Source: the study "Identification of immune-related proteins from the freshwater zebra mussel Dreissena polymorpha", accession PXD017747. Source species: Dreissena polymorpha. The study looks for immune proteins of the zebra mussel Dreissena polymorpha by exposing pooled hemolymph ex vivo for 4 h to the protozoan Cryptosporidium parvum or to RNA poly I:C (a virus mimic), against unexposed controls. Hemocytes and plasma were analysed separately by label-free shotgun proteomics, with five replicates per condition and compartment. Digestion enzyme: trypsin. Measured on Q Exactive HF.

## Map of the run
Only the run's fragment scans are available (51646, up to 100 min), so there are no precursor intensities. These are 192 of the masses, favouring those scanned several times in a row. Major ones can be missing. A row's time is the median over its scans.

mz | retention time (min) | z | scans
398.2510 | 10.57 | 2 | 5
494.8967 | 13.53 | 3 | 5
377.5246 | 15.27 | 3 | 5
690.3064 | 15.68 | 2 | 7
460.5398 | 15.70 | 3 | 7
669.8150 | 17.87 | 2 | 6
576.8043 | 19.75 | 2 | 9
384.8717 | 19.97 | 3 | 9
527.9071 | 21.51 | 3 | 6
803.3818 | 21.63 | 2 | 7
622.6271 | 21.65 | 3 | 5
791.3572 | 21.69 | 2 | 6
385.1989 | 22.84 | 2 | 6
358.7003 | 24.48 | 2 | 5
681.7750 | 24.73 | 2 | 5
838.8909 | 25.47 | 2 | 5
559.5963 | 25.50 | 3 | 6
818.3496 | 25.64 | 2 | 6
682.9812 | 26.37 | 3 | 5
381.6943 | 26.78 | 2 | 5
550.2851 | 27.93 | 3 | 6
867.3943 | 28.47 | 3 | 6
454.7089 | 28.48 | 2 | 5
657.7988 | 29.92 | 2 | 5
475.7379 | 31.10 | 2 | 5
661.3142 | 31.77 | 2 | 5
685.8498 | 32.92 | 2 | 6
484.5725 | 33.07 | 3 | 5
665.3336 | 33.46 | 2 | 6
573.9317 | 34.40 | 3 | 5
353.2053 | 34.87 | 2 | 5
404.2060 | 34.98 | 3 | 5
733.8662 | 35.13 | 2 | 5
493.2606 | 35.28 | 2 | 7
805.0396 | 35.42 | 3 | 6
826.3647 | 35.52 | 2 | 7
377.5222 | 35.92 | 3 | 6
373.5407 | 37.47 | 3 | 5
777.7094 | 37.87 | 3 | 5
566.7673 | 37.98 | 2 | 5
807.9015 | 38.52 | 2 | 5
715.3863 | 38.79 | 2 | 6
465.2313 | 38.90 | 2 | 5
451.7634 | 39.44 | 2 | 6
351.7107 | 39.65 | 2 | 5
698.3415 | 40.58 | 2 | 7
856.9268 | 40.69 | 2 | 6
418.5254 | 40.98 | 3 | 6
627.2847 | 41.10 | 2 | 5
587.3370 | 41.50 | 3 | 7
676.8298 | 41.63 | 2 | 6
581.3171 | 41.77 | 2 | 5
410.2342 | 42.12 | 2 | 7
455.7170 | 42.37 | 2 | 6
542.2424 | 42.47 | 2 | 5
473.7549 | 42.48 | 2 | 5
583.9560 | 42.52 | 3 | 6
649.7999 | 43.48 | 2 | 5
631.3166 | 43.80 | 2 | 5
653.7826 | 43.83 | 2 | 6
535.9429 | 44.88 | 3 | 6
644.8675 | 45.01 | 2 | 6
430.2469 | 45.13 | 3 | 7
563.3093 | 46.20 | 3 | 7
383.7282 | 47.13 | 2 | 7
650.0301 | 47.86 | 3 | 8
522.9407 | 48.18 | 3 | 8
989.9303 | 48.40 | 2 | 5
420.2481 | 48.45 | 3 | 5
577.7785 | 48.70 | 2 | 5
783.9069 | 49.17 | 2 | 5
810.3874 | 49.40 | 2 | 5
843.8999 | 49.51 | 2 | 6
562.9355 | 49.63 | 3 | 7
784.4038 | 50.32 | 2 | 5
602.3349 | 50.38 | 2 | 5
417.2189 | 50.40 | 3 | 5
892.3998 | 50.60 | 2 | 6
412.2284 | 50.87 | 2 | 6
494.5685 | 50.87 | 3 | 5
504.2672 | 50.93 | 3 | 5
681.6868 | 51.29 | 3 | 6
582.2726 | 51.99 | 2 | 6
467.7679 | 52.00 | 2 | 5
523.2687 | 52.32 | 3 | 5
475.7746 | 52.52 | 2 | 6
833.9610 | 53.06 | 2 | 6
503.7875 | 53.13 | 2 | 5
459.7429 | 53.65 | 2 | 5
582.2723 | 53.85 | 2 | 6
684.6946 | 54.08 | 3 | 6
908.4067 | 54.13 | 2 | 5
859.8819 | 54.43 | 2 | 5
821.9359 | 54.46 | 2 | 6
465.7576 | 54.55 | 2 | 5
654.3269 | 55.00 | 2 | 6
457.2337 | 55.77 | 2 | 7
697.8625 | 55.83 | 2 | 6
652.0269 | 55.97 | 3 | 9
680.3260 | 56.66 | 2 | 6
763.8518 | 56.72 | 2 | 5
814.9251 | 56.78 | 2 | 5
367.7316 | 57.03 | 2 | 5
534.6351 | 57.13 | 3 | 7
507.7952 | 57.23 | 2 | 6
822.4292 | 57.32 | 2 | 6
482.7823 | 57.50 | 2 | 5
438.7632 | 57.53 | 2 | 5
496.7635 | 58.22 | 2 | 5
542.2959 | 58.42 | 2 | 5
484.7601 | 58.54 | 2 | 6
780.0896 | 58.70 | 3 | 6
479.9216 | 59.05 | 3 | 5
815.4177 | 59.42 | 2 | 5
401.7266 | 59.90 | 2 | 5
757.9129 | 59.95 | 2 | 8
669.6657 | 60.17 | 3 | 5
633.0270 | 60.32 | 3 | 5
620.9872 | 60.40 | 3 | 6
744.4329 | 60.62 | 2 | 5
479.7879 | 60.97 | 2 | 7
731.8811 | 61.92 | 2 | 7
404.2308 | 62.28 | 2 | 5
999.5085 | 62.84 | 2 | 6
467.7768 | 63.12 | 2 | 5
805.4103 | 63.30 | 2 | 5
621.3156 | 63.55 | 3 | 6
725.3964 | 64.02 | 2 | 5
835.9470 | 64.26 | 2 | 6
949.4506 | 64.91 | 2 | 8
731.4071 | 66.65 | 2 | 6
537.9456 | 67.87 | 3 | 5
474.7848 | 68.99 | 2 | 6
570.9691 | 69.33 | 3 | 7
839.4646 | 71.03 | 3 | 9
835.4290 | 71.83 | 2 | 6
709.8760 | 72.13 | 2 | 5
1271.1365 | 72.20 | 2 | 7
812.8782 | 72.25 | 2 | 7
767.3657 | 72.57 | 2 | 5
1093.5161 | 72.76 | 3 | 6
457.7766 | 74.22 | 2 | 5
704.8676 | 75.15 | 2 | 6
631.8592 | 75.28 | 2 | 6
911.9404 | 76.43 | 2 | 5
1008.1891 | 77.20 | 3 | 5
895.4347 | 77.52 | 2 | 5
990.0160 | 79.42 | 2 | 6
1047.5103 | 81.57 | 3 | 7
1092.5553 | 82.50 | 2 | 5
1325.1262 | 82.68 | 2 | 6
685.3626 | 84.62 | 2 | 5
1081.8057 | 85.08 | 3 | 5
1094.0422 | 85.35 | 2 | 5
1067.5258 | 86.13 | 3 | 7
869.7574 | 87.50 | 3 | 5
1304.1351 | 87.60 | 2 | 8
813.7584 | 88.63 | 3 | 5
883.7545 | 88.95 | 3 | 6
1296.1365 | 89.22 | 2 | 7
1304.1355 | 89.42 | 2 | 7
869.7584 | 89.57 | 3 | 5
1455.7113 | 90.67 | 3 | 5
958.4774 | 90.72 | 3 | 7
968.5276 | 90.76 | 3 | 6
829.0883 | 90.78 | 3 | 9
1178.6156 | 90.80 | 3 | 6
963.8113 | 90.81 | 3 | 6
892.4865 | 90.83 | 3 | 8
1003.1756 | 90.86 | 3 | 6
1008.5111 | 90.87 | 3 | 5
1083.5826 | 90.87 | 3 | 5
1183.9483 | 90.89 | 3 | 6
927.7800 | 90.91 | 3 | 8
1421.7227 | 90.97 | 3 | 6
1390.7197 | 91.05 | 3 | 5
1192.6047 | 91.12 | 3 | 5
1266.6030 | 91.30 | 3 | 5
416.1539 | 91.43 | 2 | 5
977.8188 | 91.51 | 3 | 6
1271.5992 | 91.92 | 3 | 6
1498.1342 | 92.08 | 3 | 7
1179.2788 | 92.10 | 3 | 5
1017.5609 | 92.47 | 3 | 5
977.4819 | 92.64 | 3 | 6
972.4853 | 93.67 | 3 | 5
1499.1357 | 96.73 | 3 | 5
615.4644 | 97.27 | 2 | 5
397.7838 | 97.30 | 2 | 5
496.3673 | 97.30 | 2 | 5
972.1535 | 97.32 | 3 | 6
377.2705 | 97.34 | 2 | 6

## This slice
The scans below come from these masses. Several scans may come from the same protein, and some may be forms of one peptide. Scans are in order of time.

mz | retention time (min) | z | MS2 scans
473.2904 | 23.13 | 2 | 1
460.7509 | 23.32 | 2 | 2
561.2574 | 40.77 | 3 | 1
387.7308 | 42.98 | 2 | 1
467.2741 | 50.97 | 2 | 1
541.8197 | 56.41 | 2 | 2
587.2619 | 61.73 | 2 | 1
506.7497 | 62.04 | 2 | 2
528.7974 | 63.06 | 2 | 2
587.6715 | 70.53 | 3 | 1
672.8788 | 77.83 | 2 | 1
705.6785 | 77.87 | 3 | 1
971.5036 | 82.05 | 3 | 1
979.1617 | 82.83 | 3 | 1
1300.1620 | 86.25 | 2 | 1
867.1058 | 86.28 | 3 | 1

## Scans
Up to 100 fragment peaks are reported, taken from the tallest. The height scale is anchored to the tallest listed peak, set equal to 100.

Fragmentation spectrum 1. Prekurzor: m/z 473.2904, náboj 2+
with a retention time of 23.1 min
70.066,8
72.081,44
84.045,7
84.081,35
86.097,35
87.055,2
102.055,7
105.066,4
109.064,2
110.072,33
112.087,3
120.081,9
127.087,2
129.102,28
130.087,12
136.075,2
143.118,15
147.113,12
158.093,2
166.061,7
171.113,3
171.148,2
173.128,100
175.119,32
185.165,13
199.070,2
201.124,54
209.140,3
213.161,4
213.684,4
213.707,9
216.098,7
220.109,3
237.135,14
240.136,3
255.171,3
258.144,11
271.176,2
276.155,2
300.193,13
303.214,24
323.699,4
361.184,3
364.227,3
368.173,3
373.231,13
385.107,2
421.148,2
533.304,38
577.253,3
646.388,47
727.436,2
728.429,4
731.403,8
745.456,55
Marked peaks:
72.081	Imm-V
84.045	Imm-E-H2O
84.081	Imm-K-NH3
86.097	Imm-L/I
102.055	Imm-E
112.087	Imm-R-NH3
158.093	y1-NH3
173.128	a2
175.119	y1
185.165	int(IV-CO)
201.124	b2
213.161	int(IV)
240.136	int(EK-H2O)
258.144	int(EK)
300.193	b3
303.214	y2
323.699	y5(2+)
364.227	y6-H2O(2+)
373.231	y6(2+)
533.304	y4
646.388	y5
728.429	y6-NH3
745.456	y6
Call: SIVLTEKR
Confidence: good
Other possibilities: -
From: Uncharacterized protein (DPMN_105037, A0A9D4HGB3)

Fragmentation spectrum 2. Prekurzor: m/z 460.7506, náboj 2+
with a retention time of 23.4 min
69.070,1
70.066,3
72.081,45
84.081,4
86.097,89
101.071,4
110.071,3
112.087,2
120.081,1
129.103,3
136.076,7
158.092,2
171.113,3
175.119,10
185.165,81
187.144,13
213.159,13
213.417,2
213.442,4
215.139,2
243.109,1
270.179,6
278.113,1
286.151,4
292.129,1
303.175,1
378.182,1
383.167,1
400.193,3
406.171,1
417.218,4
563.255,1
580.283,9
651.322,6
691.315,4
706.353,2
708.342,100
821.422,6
Marked peaks:
72.081	Imm-V
86.097	Imm-L/I
101.071	Imm-Q
112.087	Imm-R-NH3
136.076	Imm-Y
158.092	y1-NH3
171.113	int(IG)
175.119	y1
185.165	a2
213.159	b2
243.109	int(NQ)
270.179	b3
278.113	int(YN)
286.151	y2-NH3
292.129	int(GAY)
303.175	y2
400.193	y3-NH3
406.171	int(YNQ)
417.218	y3
563.255	y4-NH3
580.283	y4
651.322	y5
691.315	y6-NH3
708.342	y6
821.422	y7
Call: VIGAYNQR
Confidence: firm
Other possibilities: -
From: Uncharacterized protein (DPMN_105037, A0A9D4HGB3)

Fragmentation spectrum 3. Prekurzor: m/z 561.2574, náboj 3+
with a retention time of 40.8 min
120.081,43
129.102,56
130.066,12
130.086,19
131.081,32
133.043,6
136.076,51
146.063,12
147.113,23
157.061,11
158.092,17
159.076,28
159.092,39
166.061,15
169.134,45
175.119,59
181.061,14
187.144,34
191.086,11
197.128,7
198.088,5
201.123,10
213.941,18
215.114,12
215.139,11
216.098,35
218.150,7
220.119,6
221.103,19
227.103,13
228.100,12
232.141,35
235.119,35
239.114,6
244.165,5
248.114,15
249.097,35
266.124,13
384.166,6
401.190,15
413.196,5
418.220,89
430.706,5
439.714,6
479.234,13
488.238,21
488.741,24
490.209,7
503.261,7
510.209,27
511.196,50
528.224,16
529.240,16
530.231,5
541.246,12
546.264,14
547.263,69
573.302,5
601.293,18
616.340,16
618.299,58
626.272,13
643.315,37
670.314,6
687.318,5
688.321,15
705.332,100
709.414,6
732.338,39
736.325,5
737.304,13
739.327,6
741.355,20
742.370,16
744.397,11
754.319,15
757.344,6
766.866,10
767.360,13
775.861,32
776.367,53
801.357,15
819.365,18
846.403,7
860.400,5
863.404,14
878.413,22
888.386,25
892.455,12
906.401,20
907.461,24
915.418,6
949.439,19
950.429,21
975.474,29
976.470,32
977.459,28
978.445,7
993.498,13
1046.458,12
Marked peaks:
158.092	y1-NH3
159.092	Imm-W
175.119	y1
191.086	a2
215.114	y2-NH3
232.141	y2
401.190	y3-NH3
418.220	y3
490.209	b4
530.231	y4-NH3
547.263	y4
618.299	y5
687.318	y6-H2O
705.332	y6
732.338	b6
754.319	b14(2+)
766.866	y14-H2O(2+)
767.360	y14-NH3(2+)
775.861	y14(2+)
776.367	y7
801.357	b7-H2O
819.365	b7
863.404	y8
888.386	b8-H2O
906.401	b8
950.429	y9
1046.458	b10-H2O
Call: MSDRLESSASAEWGR
Confidence: firm
Other possibilities: -
From: Uncharacterized protein (DPMN_105037, A0A9D4HGB3)

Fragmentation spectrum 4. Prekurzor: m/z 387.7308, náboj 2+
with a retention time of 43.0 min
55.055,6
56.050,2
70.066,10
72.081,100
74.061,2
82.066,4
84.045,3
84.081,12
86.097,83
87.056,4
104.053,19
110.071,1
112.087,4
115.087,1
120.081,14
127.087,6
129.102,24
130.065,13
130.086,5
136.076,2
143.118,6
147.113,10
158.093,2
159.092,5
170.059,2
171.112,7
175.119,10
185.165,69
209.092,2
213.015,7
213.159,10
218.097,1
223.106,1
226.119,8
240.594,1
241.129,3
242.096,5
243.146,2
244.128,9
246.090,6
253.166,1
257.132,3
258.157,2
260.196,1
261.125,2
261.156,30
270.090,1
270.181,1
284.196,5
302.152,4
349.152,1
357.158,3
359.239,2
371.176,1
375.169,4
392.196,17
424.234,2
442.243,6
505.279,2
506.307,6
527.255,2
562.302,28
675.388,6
Marked peaks:
72.081	Imm-V
84.081	Imm-K-NH3
86.097	Imm-L/I
87.056	Imm-N
104.053	Imm-M
129.102	y1-H2O
130.086	y1-NH3
143.118	int(LG-CO)
147.113	y1
171.112	int(LG)
185.165	a2
213.159	b2
218.097	int(MN-CO)
243.146	y2-H2O
244.128	y2-NH3
246.090	int(MN)
261.156	y2
270.181	b3
284.196	int(LGL)
302.152	int(GLM)
375.169	y3-NH3
392.196	y3
505.279	y4
562.302	y5
675.388	y6
Call: VLGLMNK
Confidence: good
Other possibilities: -
From: Uncharacterized protein (DPMN_105037, A0A9D4HGB3)

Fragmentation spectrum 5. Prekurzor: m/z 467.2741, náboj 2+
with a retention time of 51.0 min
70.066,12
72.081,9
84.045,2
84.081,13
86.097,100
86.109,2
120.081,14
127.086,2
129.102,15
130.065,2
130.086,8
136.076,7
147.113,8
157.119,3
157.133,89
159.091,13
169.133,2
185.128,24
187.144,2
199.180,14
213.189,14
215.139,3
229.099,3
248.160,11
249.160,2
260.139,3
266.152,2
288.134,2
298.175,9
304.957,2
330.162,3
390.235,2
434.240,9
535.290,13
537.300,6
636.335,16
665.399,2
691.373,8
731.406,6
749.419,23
Marked peaks:
84.081	Imm-K-NH3
86.097	Imm-L/I
129.102	y1-H2O
130.086	y1-NH3
147.113	y1
157.133	a2
159.091	Imm-W
185.128	b2
187.144	int(LT-CO)
215.139	int(LT)
248.160	y2
260.139	int(TW-CO)
288.134	int(TW)
434.240	y3
535.290	y4
636.335	y5
731.406	y6-H2O
749.419	y6
Call: AILTTWTK
Confidence: firm
Other possibilities: -
From: Phosphotransferase (DPMN_066707, A0A9D3YXX0)

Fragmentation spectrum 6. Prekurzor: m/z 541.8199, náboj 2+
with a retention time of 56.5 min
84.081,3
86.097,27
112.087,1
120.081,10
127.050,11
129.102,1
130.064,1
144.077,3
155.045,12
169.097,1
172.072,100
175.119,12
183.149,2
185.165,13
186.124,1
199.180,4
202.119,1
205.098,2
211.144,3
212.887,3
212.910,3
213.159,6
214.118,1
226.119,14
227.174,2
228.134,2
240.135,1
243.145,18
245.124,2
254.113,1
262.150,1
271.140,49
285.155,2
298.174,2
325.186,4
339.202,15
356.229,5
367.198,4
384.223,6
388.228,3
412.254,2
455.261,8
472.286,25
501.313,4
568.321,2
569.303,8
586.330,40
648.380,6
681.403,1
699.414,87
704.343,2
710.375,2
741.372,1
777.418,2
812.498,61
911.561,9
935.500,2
Marked peaks:
86.097	Imm-L/I
112.087	Imm-R-NH3
144.077	a2
155.045	b2-NH3
172.072	b2
175.119	y1
183.149	int(PL-CO)
185.165	int(VI-CO)
186.124	int(NV-CO)
199.180	int(II-CO)
211.144	int(PL)
213.159	int(VI)
214.118	int(NV)
227.174	int(II)
228.134	int(IN)
243.145	a3
245.124	y2-NH3
254.113	b3-NH3
262.150	y2
271.140	b3
285.155	y5-NH3(2+)
298.174	int(PLS)
325.186	int(INP)
356.229	a4
367.198	b4-NH3
384.223	b4
455.261	y4-NH3
472.286	y4
568.321	y5-H2O
569.303	y5-NH3
586.330	y5
681.403	y6-H2O
699.414	y6
812.498	y7
911.561	y8
Call: GNVIINPLSR
Confidence: firm
Other possibilities: -
From: Uncharacterized protein (DPMN_105037, A0A9D4HGB3)

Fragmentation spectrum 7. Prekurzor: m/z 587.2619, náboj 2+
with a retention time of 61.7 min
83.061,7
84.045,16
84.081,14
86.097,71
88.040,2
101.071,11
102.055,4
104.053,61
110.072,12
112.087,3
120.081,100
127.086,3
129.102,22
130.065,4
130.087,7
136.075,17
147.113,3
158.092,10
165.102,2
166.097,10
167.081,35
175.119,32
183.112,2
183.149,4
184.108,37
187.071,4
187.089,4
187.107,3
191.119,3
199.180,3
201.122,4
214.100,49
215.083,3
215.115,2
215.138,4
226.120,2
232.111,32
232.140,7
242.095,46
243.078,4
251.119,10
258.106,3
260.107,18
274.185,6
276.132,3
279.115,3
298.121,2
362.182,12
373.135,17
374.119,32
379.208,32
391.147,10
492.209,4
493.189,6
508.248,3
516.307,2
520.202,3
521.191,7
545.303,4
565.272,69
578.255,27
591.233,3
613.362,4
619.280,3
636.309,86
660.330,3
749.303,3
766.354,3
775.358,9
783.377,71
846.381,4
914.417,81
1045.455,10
Marked peaks:
84.045	Imm-E-H2O
101.071	a1
102.055	Imm-E
104.053	Imm-M
112.087	Imm-R-NH3
120.081	Imm-F
158.092	y1-NH3
175.119	y1
187.071	int(GE)
215.115	y2-NH3
232.111	a2
232.140	y2
242.095	b2-H2O
243.078	b2-NH3
251.119	int(MF-CO)
258.106	int(AGE)
260.107	b2
276.132	int(FAG)
279.115	int(MF)
362.182	y3-NH3
373.135	b3-H2O
374.119	b3-NH3
379.208	y3
391.147	b3
508.248	y4
520.202	b4-H2O
521.191	b4-NH3
565.272	y5
578.255	parent-H2O(2+)
619.280	y6-NH3
636.309	y6
766.354	y7-NH3
783.377	y7
914.417	y8
1045.455	y9
Call: QMMFAGEFGR
Confidence: firm
Other possibilities: -
From: Uncharacterized protein (DPMN_105037, A0A9D4HGB3)

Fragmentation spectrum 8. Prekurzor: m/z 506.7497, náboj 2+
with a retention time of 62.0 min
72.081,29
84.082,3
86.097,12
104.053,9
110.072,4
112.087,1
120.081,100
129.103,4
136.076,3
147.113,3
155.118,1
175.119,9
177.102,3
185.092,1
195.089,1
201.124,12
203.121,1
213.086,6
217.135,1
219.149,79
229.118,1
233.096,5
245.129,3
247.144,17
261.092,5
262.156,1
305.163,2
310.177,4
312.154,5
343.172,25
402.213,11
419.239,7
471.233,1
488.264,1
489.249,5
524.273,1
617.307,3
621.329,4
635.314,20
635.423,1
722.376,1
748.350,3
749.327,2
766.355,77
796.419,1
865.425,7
Marked peaks:
72.081	Imm-V
104.053	Imm-M
112.087	Imm-R-NH3
120.081	Imm-F
175.119	y1
185.092	int(SP)
219.149	a2
233.096	int(ME-CO)
245.129	y4-NH3(2+)
247.144	b2
261.092	int(ME)
305.163	y2-NH3
402.213	y3-NH3
419.239	y3
488.264	y4-H2O
489.249	y4-NH3
617.307	y5-H2O
635.314	y5
748.350	y6-H2O
749.327	y6-NH3
766.355	y6
865.425	y7
Call: FVMESPFR
Confidence: firm
Other possibilities: -
From: Uncharacterized protein (DPMN_105037, A0A9D4HGB3)

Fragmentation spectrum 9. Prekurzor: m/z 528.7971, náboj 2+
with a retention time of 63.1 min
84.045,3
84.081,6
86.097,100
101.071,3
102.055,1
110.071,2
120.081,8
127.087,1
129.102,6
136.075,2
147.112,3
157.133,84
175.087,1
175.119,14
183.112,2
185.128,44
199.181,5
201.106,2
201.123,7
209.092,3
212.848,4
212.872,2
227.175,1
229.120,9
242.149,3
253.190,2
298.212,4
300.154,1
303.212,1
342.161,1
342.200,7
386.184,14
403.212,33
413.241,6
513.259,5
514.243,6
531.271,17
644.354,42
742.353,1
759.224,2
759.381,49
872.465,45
Marked peaks:
84.045	Imm-Q-NH3
86.097	Imm-L/I
101.071	Imm-Q
157.133	a2
175.119	y1
185.128	b2
199.181	int(LL-CO)
201.123	int(LD-CO)
227.175	int(LL)
229.120	int(LD)
242.149	int(IQ)
298.212	b3
342.200	int(LLD)
386.184	y3-NH3
403.212	y3
413.241	b4
513.259	y4-H2O
514.243	y4-NH3
531.271	y4
644.354	y5
742.353	y6-NH3
759.381	y6
872.465	y7
Call: ALLDIQPMR
Confidence: firm
Other possibilities: -
From: Uncharacterized protein (DPMN_105037, A0A9D4HGB3)

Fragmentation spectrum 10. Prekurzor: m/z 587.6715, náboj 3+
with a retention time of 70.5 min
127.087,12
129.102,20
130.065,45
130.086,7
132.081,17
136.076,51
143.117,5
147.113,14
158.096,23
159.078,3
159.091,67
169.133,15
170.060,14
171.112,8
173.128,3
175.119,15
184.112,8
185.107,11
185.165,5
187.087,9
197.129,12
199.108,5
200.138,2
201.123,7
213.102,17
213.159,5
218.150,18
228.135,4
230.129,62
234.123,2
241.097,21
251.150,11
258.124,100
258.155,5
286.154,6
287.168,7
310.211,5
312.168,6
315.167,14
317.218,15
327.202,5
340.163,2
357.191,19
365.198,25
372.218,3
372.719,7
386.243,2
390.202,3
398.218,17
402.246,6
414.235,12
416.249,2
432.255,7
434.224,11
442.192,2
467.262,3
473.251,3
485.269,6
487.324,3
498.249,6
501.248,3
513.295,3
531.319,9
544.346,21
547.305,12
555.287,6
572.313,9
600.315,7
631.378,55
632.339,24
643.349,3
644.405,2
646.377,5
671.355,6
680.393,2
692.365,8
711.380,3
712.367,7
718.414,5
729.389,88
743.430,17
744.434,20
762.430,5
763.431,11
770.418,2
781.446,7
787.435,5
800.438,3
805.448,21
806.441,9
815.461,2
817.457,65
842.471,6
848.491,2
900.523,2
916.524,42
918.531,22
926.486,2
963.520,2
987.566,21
Marked peaks:
173.128	a2
175.119	y1
201.123	b2
365.198	y6(2+)
402.246	y3
416.249	b4
632.339	y5
692.365	b6
711.380	y6-H2O
712.367	y6-NH3
729.389	y6
787.435	b7-H2O
805.448	b7
842.471	y7
900.523	b8-H2O
918.531	b8
Call: ISSKFELLIPTENLR isolated at M+1
Confidence: firm
Other possibilities: -
From: Uncharacterized protein (DPMN_105037, A0A9D4HGB3)

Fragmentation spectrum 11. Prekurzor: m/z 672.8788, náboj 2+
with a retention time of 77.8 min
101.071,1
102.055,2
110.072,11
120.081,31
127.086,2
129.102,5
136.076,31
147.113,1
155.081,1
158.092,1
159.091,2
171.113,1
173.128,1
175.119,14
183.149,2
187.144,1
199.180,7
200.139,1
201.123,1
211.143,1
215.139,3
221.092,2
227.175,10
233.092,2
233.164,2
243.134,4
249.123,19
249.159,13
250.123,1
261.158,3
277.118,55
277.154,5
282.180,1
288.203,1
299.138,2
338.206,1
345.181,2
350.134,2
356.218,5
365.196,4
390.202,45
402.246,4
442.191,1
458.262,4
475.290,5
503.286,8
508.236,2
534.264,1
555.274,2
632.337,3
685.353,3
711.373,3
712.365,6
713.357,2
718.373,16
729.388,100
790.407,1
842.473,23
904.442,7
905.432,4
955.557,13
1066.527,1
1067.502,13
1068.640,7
Marked peaks:
102.055	Imm-E
120.081	Imm-F
158.092	y1-NH3
175.119	y1
183.149	int(IP-CO)
199.180	int(LL-CO)
211.143	int(IP)
215.139	int(EL-CO)
227.175	int(LL)
243.134	int(EL)
249.123	a2
277.118	b2
288.203	y2
338.206	int(ELL-H2O)
356.218	int(ELL)
365.196	y6(2+)
390.202	b3
402.246	y3
442.191	int(PTEN)
475.290	a4
503.286	b4
555.274	int(PTENL)
632.337	y5
711.373	y6-H2O
712.365	y6-NH3
729.388	y6
842.473	y7
955.557	y8
1068.640	y9
Call: FELLIPTENLR
Confidence: firm
Other possibilities: -
From: Uncharacterized protein (DPMN_105037, A0A9D4HGB3)

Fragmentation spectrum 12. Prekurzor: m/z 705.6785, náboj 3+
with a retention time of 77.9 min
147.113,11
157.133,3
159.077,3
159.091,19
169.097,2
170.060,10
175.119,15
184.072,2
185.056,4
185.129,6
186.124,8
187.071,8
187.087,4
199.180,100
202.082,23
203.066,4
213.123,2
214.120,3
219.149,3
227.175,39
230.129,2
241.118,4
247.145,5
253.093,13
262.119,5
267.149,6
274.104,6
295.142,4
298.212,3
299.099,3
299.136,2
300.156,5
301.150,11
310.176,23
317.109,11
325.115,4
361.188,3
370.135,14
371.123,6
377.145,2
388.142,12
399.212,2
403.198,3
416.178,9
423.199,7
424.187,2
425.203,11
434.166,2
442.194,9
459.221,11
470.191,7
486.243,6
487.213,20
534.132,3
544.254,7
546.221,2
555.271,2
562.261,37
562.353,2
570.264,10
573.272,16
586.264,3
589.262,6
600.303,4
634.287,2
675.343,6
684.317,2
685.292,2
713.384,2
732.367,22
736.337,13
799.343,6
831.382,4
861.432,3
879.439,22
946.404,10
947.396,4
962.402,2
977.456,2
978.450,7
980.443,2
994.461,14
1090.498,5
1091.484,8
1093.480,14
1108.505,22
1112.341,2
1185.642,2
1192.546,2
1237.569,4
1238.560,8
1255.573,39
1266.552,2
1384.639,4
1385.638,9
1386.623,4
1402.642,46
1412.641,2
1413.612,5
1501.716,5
Marked peaks:
147.113	y1
157.133	int(LA-CO)
159.077	int(AD-CO)
184.072	int(SN-H2O)
185.056	int(DS-H2O)
185.129	int(LA)
186.124	int(NV-CO)
187.071	int(AD)
199.180	a2
202.082	int(SN)
203.066	int(DS)
214.120	int(NV)
219.149	int(VF-CO)
227.175	b2
247.145	int(VF)
253.093	int(HD)
262.119	int(FN)
267.149	int(FF-CO)
274.104	int(ADS)
295.142	int(FF)
298.212	b3
299.099	int(DSN-H2O)
300.156	int(LAD)
301.150	int(SNV)
310.176	y2
317.109	int(DSN)
361.188	int(NVF)
377.145	int(FND)
416.178	int(DSNV)
423.199	int(GLHD)
425.203	y3
434.166	int(NDFG)
544.254	y4-H2O
562.261	y4
675.343	y5
713.384	b7
732.367	y6
861.432	y7-H2O
879.439	y7
994.461	y8
1090.498	y9-H2O
1091.484	y9-NH3
1108.505	y9
1237.569	y10-H2O
1255.573	y10
1384.639	y11-H2O
1402.642	y11
1501.716	y12
Call: ILADSNVFFNDFGLHDYK
Confidence: firm
Other possibilities: -
From: Uncharacterized protein (DPMN_105037, A0A9D4HGB3)

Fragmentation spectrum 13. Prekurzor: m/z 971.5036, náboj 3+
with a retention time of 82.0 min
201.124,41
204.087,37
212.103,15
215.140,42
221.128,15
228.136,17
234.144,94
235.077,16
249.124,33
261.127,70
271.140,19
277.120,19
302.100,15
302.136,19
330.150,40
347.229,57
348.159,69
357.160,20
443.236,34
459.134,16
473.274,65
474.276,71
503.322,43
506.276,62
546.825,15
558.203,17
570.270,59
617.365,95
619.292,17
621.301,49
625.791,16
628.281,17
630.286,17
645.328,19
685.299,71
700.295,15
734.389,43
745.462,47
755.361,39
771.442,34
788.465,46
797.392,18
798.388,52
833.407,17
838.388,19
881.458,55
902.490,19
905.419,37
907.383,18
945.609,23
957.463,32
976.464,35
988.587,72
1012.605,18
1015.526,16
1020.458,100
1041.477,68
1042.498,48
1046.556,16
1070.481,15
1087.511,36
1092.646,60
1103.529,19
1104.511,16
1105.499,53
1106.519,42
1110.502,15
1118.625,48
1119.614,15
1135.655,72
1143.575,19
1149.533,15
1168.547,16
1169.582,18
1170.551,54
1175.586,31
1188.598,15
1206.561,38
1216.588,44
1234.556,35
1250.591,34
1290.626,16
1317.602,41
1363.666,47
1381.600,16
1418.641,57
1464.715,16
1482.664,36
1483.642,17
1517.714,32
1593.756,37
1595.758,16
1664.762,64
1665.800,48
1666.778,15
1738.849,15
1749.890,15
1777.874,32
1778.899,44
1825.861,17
Marked peaks:
215.140	b2
234.144	y2
271.140	int(NGV)
302.136	int(TEA)
347.229	y3
357.160	b3-H2O
503.322	y5
617.365	y6
645.328	int(PVFTEA)
771.442	y7-NH3
788.465	y7
797.392	b13(2+)
988.587	y9
1020.458	b8
1118.625	y10-NH3
1135.655	y10
1188.598	a10
1216.588	b10
1363.666	b11
1464.715	b12
1593.756	b13
1664.762	b14
1777.874	b15
Call: ITC(+57.02)DC(+57.02)ITRPVFTEAIFSLK(+43.01)NGVISK
Confidence: good
Other possibilities: -
From: Uncharacterized protein (DPMN_105037, A0A9D4HGB3)

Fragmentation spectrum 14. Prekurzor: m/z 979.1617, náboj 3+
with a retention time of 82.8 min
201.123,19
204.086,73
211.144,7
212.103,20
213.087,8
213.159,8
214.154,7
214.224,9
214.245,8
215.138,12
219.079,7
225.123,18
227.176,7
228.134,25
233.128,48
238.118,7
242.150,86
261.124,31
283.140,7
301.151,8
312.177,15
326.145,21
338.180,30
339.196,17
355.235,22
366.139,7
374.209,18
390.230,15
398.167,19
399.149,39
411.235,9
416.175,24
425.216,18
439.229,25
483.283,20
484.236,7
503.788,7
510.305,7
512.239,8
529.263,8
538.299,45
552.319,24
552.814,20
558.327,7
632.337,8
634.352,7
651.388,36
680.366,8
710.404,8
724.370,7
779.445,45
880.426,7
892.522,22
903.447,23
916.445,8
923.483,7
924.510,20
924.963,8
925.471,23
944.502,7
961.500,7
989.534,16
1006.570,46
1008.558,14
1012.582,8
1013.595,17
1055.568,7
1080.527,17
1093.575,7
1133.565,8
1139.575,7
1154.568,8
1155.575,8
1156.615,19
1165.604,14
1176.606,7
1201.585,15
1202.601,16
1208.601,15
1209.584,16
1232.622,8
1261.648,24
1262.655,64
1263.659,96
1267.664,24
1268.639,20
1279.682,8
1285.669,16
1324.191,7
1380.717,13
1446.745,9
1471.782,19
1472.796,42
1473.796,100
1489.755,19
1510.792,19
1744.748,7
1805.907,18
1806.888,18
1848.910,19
Marked peaks:
212.103	b2-H2O
213.087	b2-NH3
283.140	b3-H2O
301.151	b3
312.177	y2
398.167	b4-H2O
399.149	b4-NH3
416.175	b4
483.283	y3
512.239	b5-NH3
529.263	b5
710.404	y5
916.445	y15-NH3(2+)
924.963	y15(2+)
1055.568	y8
1154.568	y20(2+)
1156.615	y9
1267.664	y10-H2O
1268.639	y10-NH3
1285.669	y10
1489.755	y12
1848.910	y15
Call: QTADIVGTVTTPFDGFETMTLNLK(+43.01)HR
Confidence: tentative
Other possibilities: -
From: Uncharacterized protein (DPMN_105037, A0A9D4HGB3), if the peptide is right

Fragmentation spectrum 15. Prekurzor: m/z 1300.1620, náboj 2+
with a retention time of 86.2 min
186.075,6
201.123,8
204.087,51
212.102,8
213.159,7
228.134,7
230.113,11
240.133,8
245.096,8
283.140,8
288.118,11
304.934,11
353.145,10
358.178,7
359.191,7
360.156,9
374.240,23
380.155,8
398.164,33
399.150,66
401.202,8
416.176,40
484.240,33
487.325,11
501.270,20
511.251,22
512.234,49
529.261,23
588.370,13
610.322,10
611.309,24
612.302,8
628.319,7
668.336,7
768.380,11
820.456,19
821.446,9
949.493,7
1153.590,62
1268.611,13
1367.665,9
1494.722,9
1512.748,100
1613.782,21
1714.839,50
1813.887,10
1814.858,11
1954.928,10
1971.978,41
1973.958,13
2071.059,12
Marked peaks:
201.123	int(TV)
212.102	b2-H2O
213.159	int(IV)
228.134	int(LN)
230.113	b2
283.140	b3-H2O
288.118	int(TAD)
359.191	int(GTVT)
360.156	int(PFD)
374.240	y3
398.164	b4-H2O
399.150	b4-NH3
401.202	int(TADI)
416.176	b4
487.325	y4
511.251	b5-H2O
512.234	b5-NH3
529.261	b5
588.370	y5
610.322	b6-H2O
611.309	b6-NH3
628.319	b6
668.336	b7-NH3
768.380	b8-H2O
820.456	y7
949.493	y8
1153.590	y10
1268.611	y11
1494.722	y13-H2O
1512.748	y13
1613.782	y14
1714.839	y15
1813.887	y16
1954.928	y18-NH3
1971.978	y18
2071.059	y19
Call: QTADIVGTVTTPFDGFETMTLNLK
Confidence: good
Other possibilities: -
From: Uncharacterized protein (DPMN_105037, A0A9D4HGB3)

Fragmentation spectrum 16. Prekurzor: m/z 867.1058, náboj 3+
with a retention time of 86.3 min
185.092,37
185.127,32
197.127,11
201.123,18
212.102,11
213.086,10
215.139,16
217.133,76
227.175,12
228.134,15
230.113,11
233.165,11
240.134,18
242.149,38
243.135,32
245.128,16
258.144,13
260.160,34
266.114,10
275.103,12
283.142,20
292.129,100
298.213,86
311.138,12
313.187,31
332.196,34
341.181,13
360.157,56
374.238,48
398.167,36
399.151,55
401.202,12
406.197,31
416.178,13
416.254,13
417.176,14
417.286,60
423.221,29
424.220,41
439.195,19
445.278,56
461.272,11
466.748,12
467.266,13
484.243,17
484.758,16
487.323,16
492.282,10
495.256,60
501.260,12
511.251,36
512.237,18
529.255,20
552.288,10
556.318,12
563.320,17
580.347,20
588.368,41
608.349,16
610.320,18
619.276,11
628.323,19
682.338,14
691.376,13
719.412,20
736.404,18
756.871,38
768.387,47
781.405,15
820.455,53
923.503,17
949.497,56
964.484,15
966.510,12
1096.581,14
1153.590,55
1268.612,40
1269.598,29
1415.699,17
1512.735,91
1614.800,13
Same neutral mass as scan 15, at another charge and at about the same time. Recurring here: that scan's y3, y4, y5, y7, y8, y10, y11 and y13.
Marked peaks:
212.102	b2-H2O
213.086	b2-NH3
230.113	b2
240.134	int(VGT-H2O)
258.144	int(VGT)
283.142	b3-H2O
360.157	int(PFD)
374.238	y3
398.167	b4-H2O
399.151	b4-NH3
401.202	int(TADI)
416.178	b4
417.176	int(PFDG)
487.323	y4
511.251	b5-H2O
512.237	b5-NH3
529.255	b5
588.368	y5
610.320	b6-H2O
628.323	b6
719.412	y6
756.871	y13(2+)
768.387	b8-H2O
820.455	y7
949.497	y8
1096.581	y9
1153.590	y10
1268.612	y11
1415.699	y12
1512.735	y13
Call: QTADIVGTVTTPFDGFETMTLNLK
Confidence: firm
Other possibilities: -
From: Uncharacterized protein (DPMN_105037, A0A9D4HGB3)

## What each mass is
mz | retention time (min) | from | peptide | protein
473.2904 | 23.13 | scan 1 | SIVLTEKR | Uncharacterized protein (A0A9D4HGB3)
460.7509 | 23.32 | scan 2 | VIGAYNQR | Uncharacterized protein (A0A9D4HGB3)
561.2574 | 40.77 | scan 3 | MSDRLESSASAEWGR | Uncharacterized protein (A0A9D4HGB3)
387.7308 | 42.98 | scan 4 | VLGLMNK | Uncharacterized protein (A0A9D4HGB3)
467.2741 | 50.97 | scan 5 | AILTTWTK | Phosphotransferase (A0A9D3YXX0)
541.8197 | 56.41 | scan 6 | GNVIINPLSR | Uncharacterized protein (A0A9D4HGB3)
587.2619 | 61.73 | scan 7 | QMMFAGEFGR | Uncharacterized protein (A0A9D4HGB3)
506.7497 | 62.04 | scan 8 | FVMESPFR | Uncharacterized protein (A0A9D4HGB3)
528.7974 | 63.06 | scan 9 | ALLDIQPMR | Uncharacterized protein (A0A9D4HGB3)
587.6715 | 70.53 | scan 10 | ISSKFELLIPTENLR isolated at M+1 | Uncharacterized protein (A0A9D4HGB3)
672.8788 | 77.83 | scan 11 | FELLIPTENLR | Uncharacterized protein (A0A9D4HGB3)
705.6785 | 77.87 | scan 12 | ILADSNVFFNDFGLHDYK | Uncharacterized protein (A0A9D4HGB3)
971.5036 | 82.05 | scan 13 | ITC(+57.02)DC(+57.02)ITRPVFTEAIFSLK(+43.01)NGVISK | Uncharacterized protein (A0A9D4HGB3)
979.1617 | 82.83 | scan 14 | QTADIVGTVTTPFDGFETMTLNLK(+43.01)HR (only a guess) | Uncharacterized protein (A0A9D4HGB3), if the peptide is right
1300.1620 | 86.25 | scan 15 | QTADIVGTVTTPFDGFETMTLNLK | Uncharacterized protein (A0A9D4HGB3)
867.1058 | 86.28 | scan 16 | QTADIVGTVTTPFDGFETMTLNLK | Uncharacterized protein (A0A9D4HGB3)

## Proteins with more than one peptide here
- Scans 1, 2, 3, 4, 6, 7, 8, 9, 10, 11, 12, 13, 15 and 16: 13 peptides of Uncharacterized protein (DPMN_105037, A0A9D4HGB3). These scans cover residues 56-65, 115-122, 323-346, 349-363, 372-381, 442-448, 475-483, 504-518, 602-619, 631-638 and 820-852 of its 857 residues. Scan 14 may belong here too.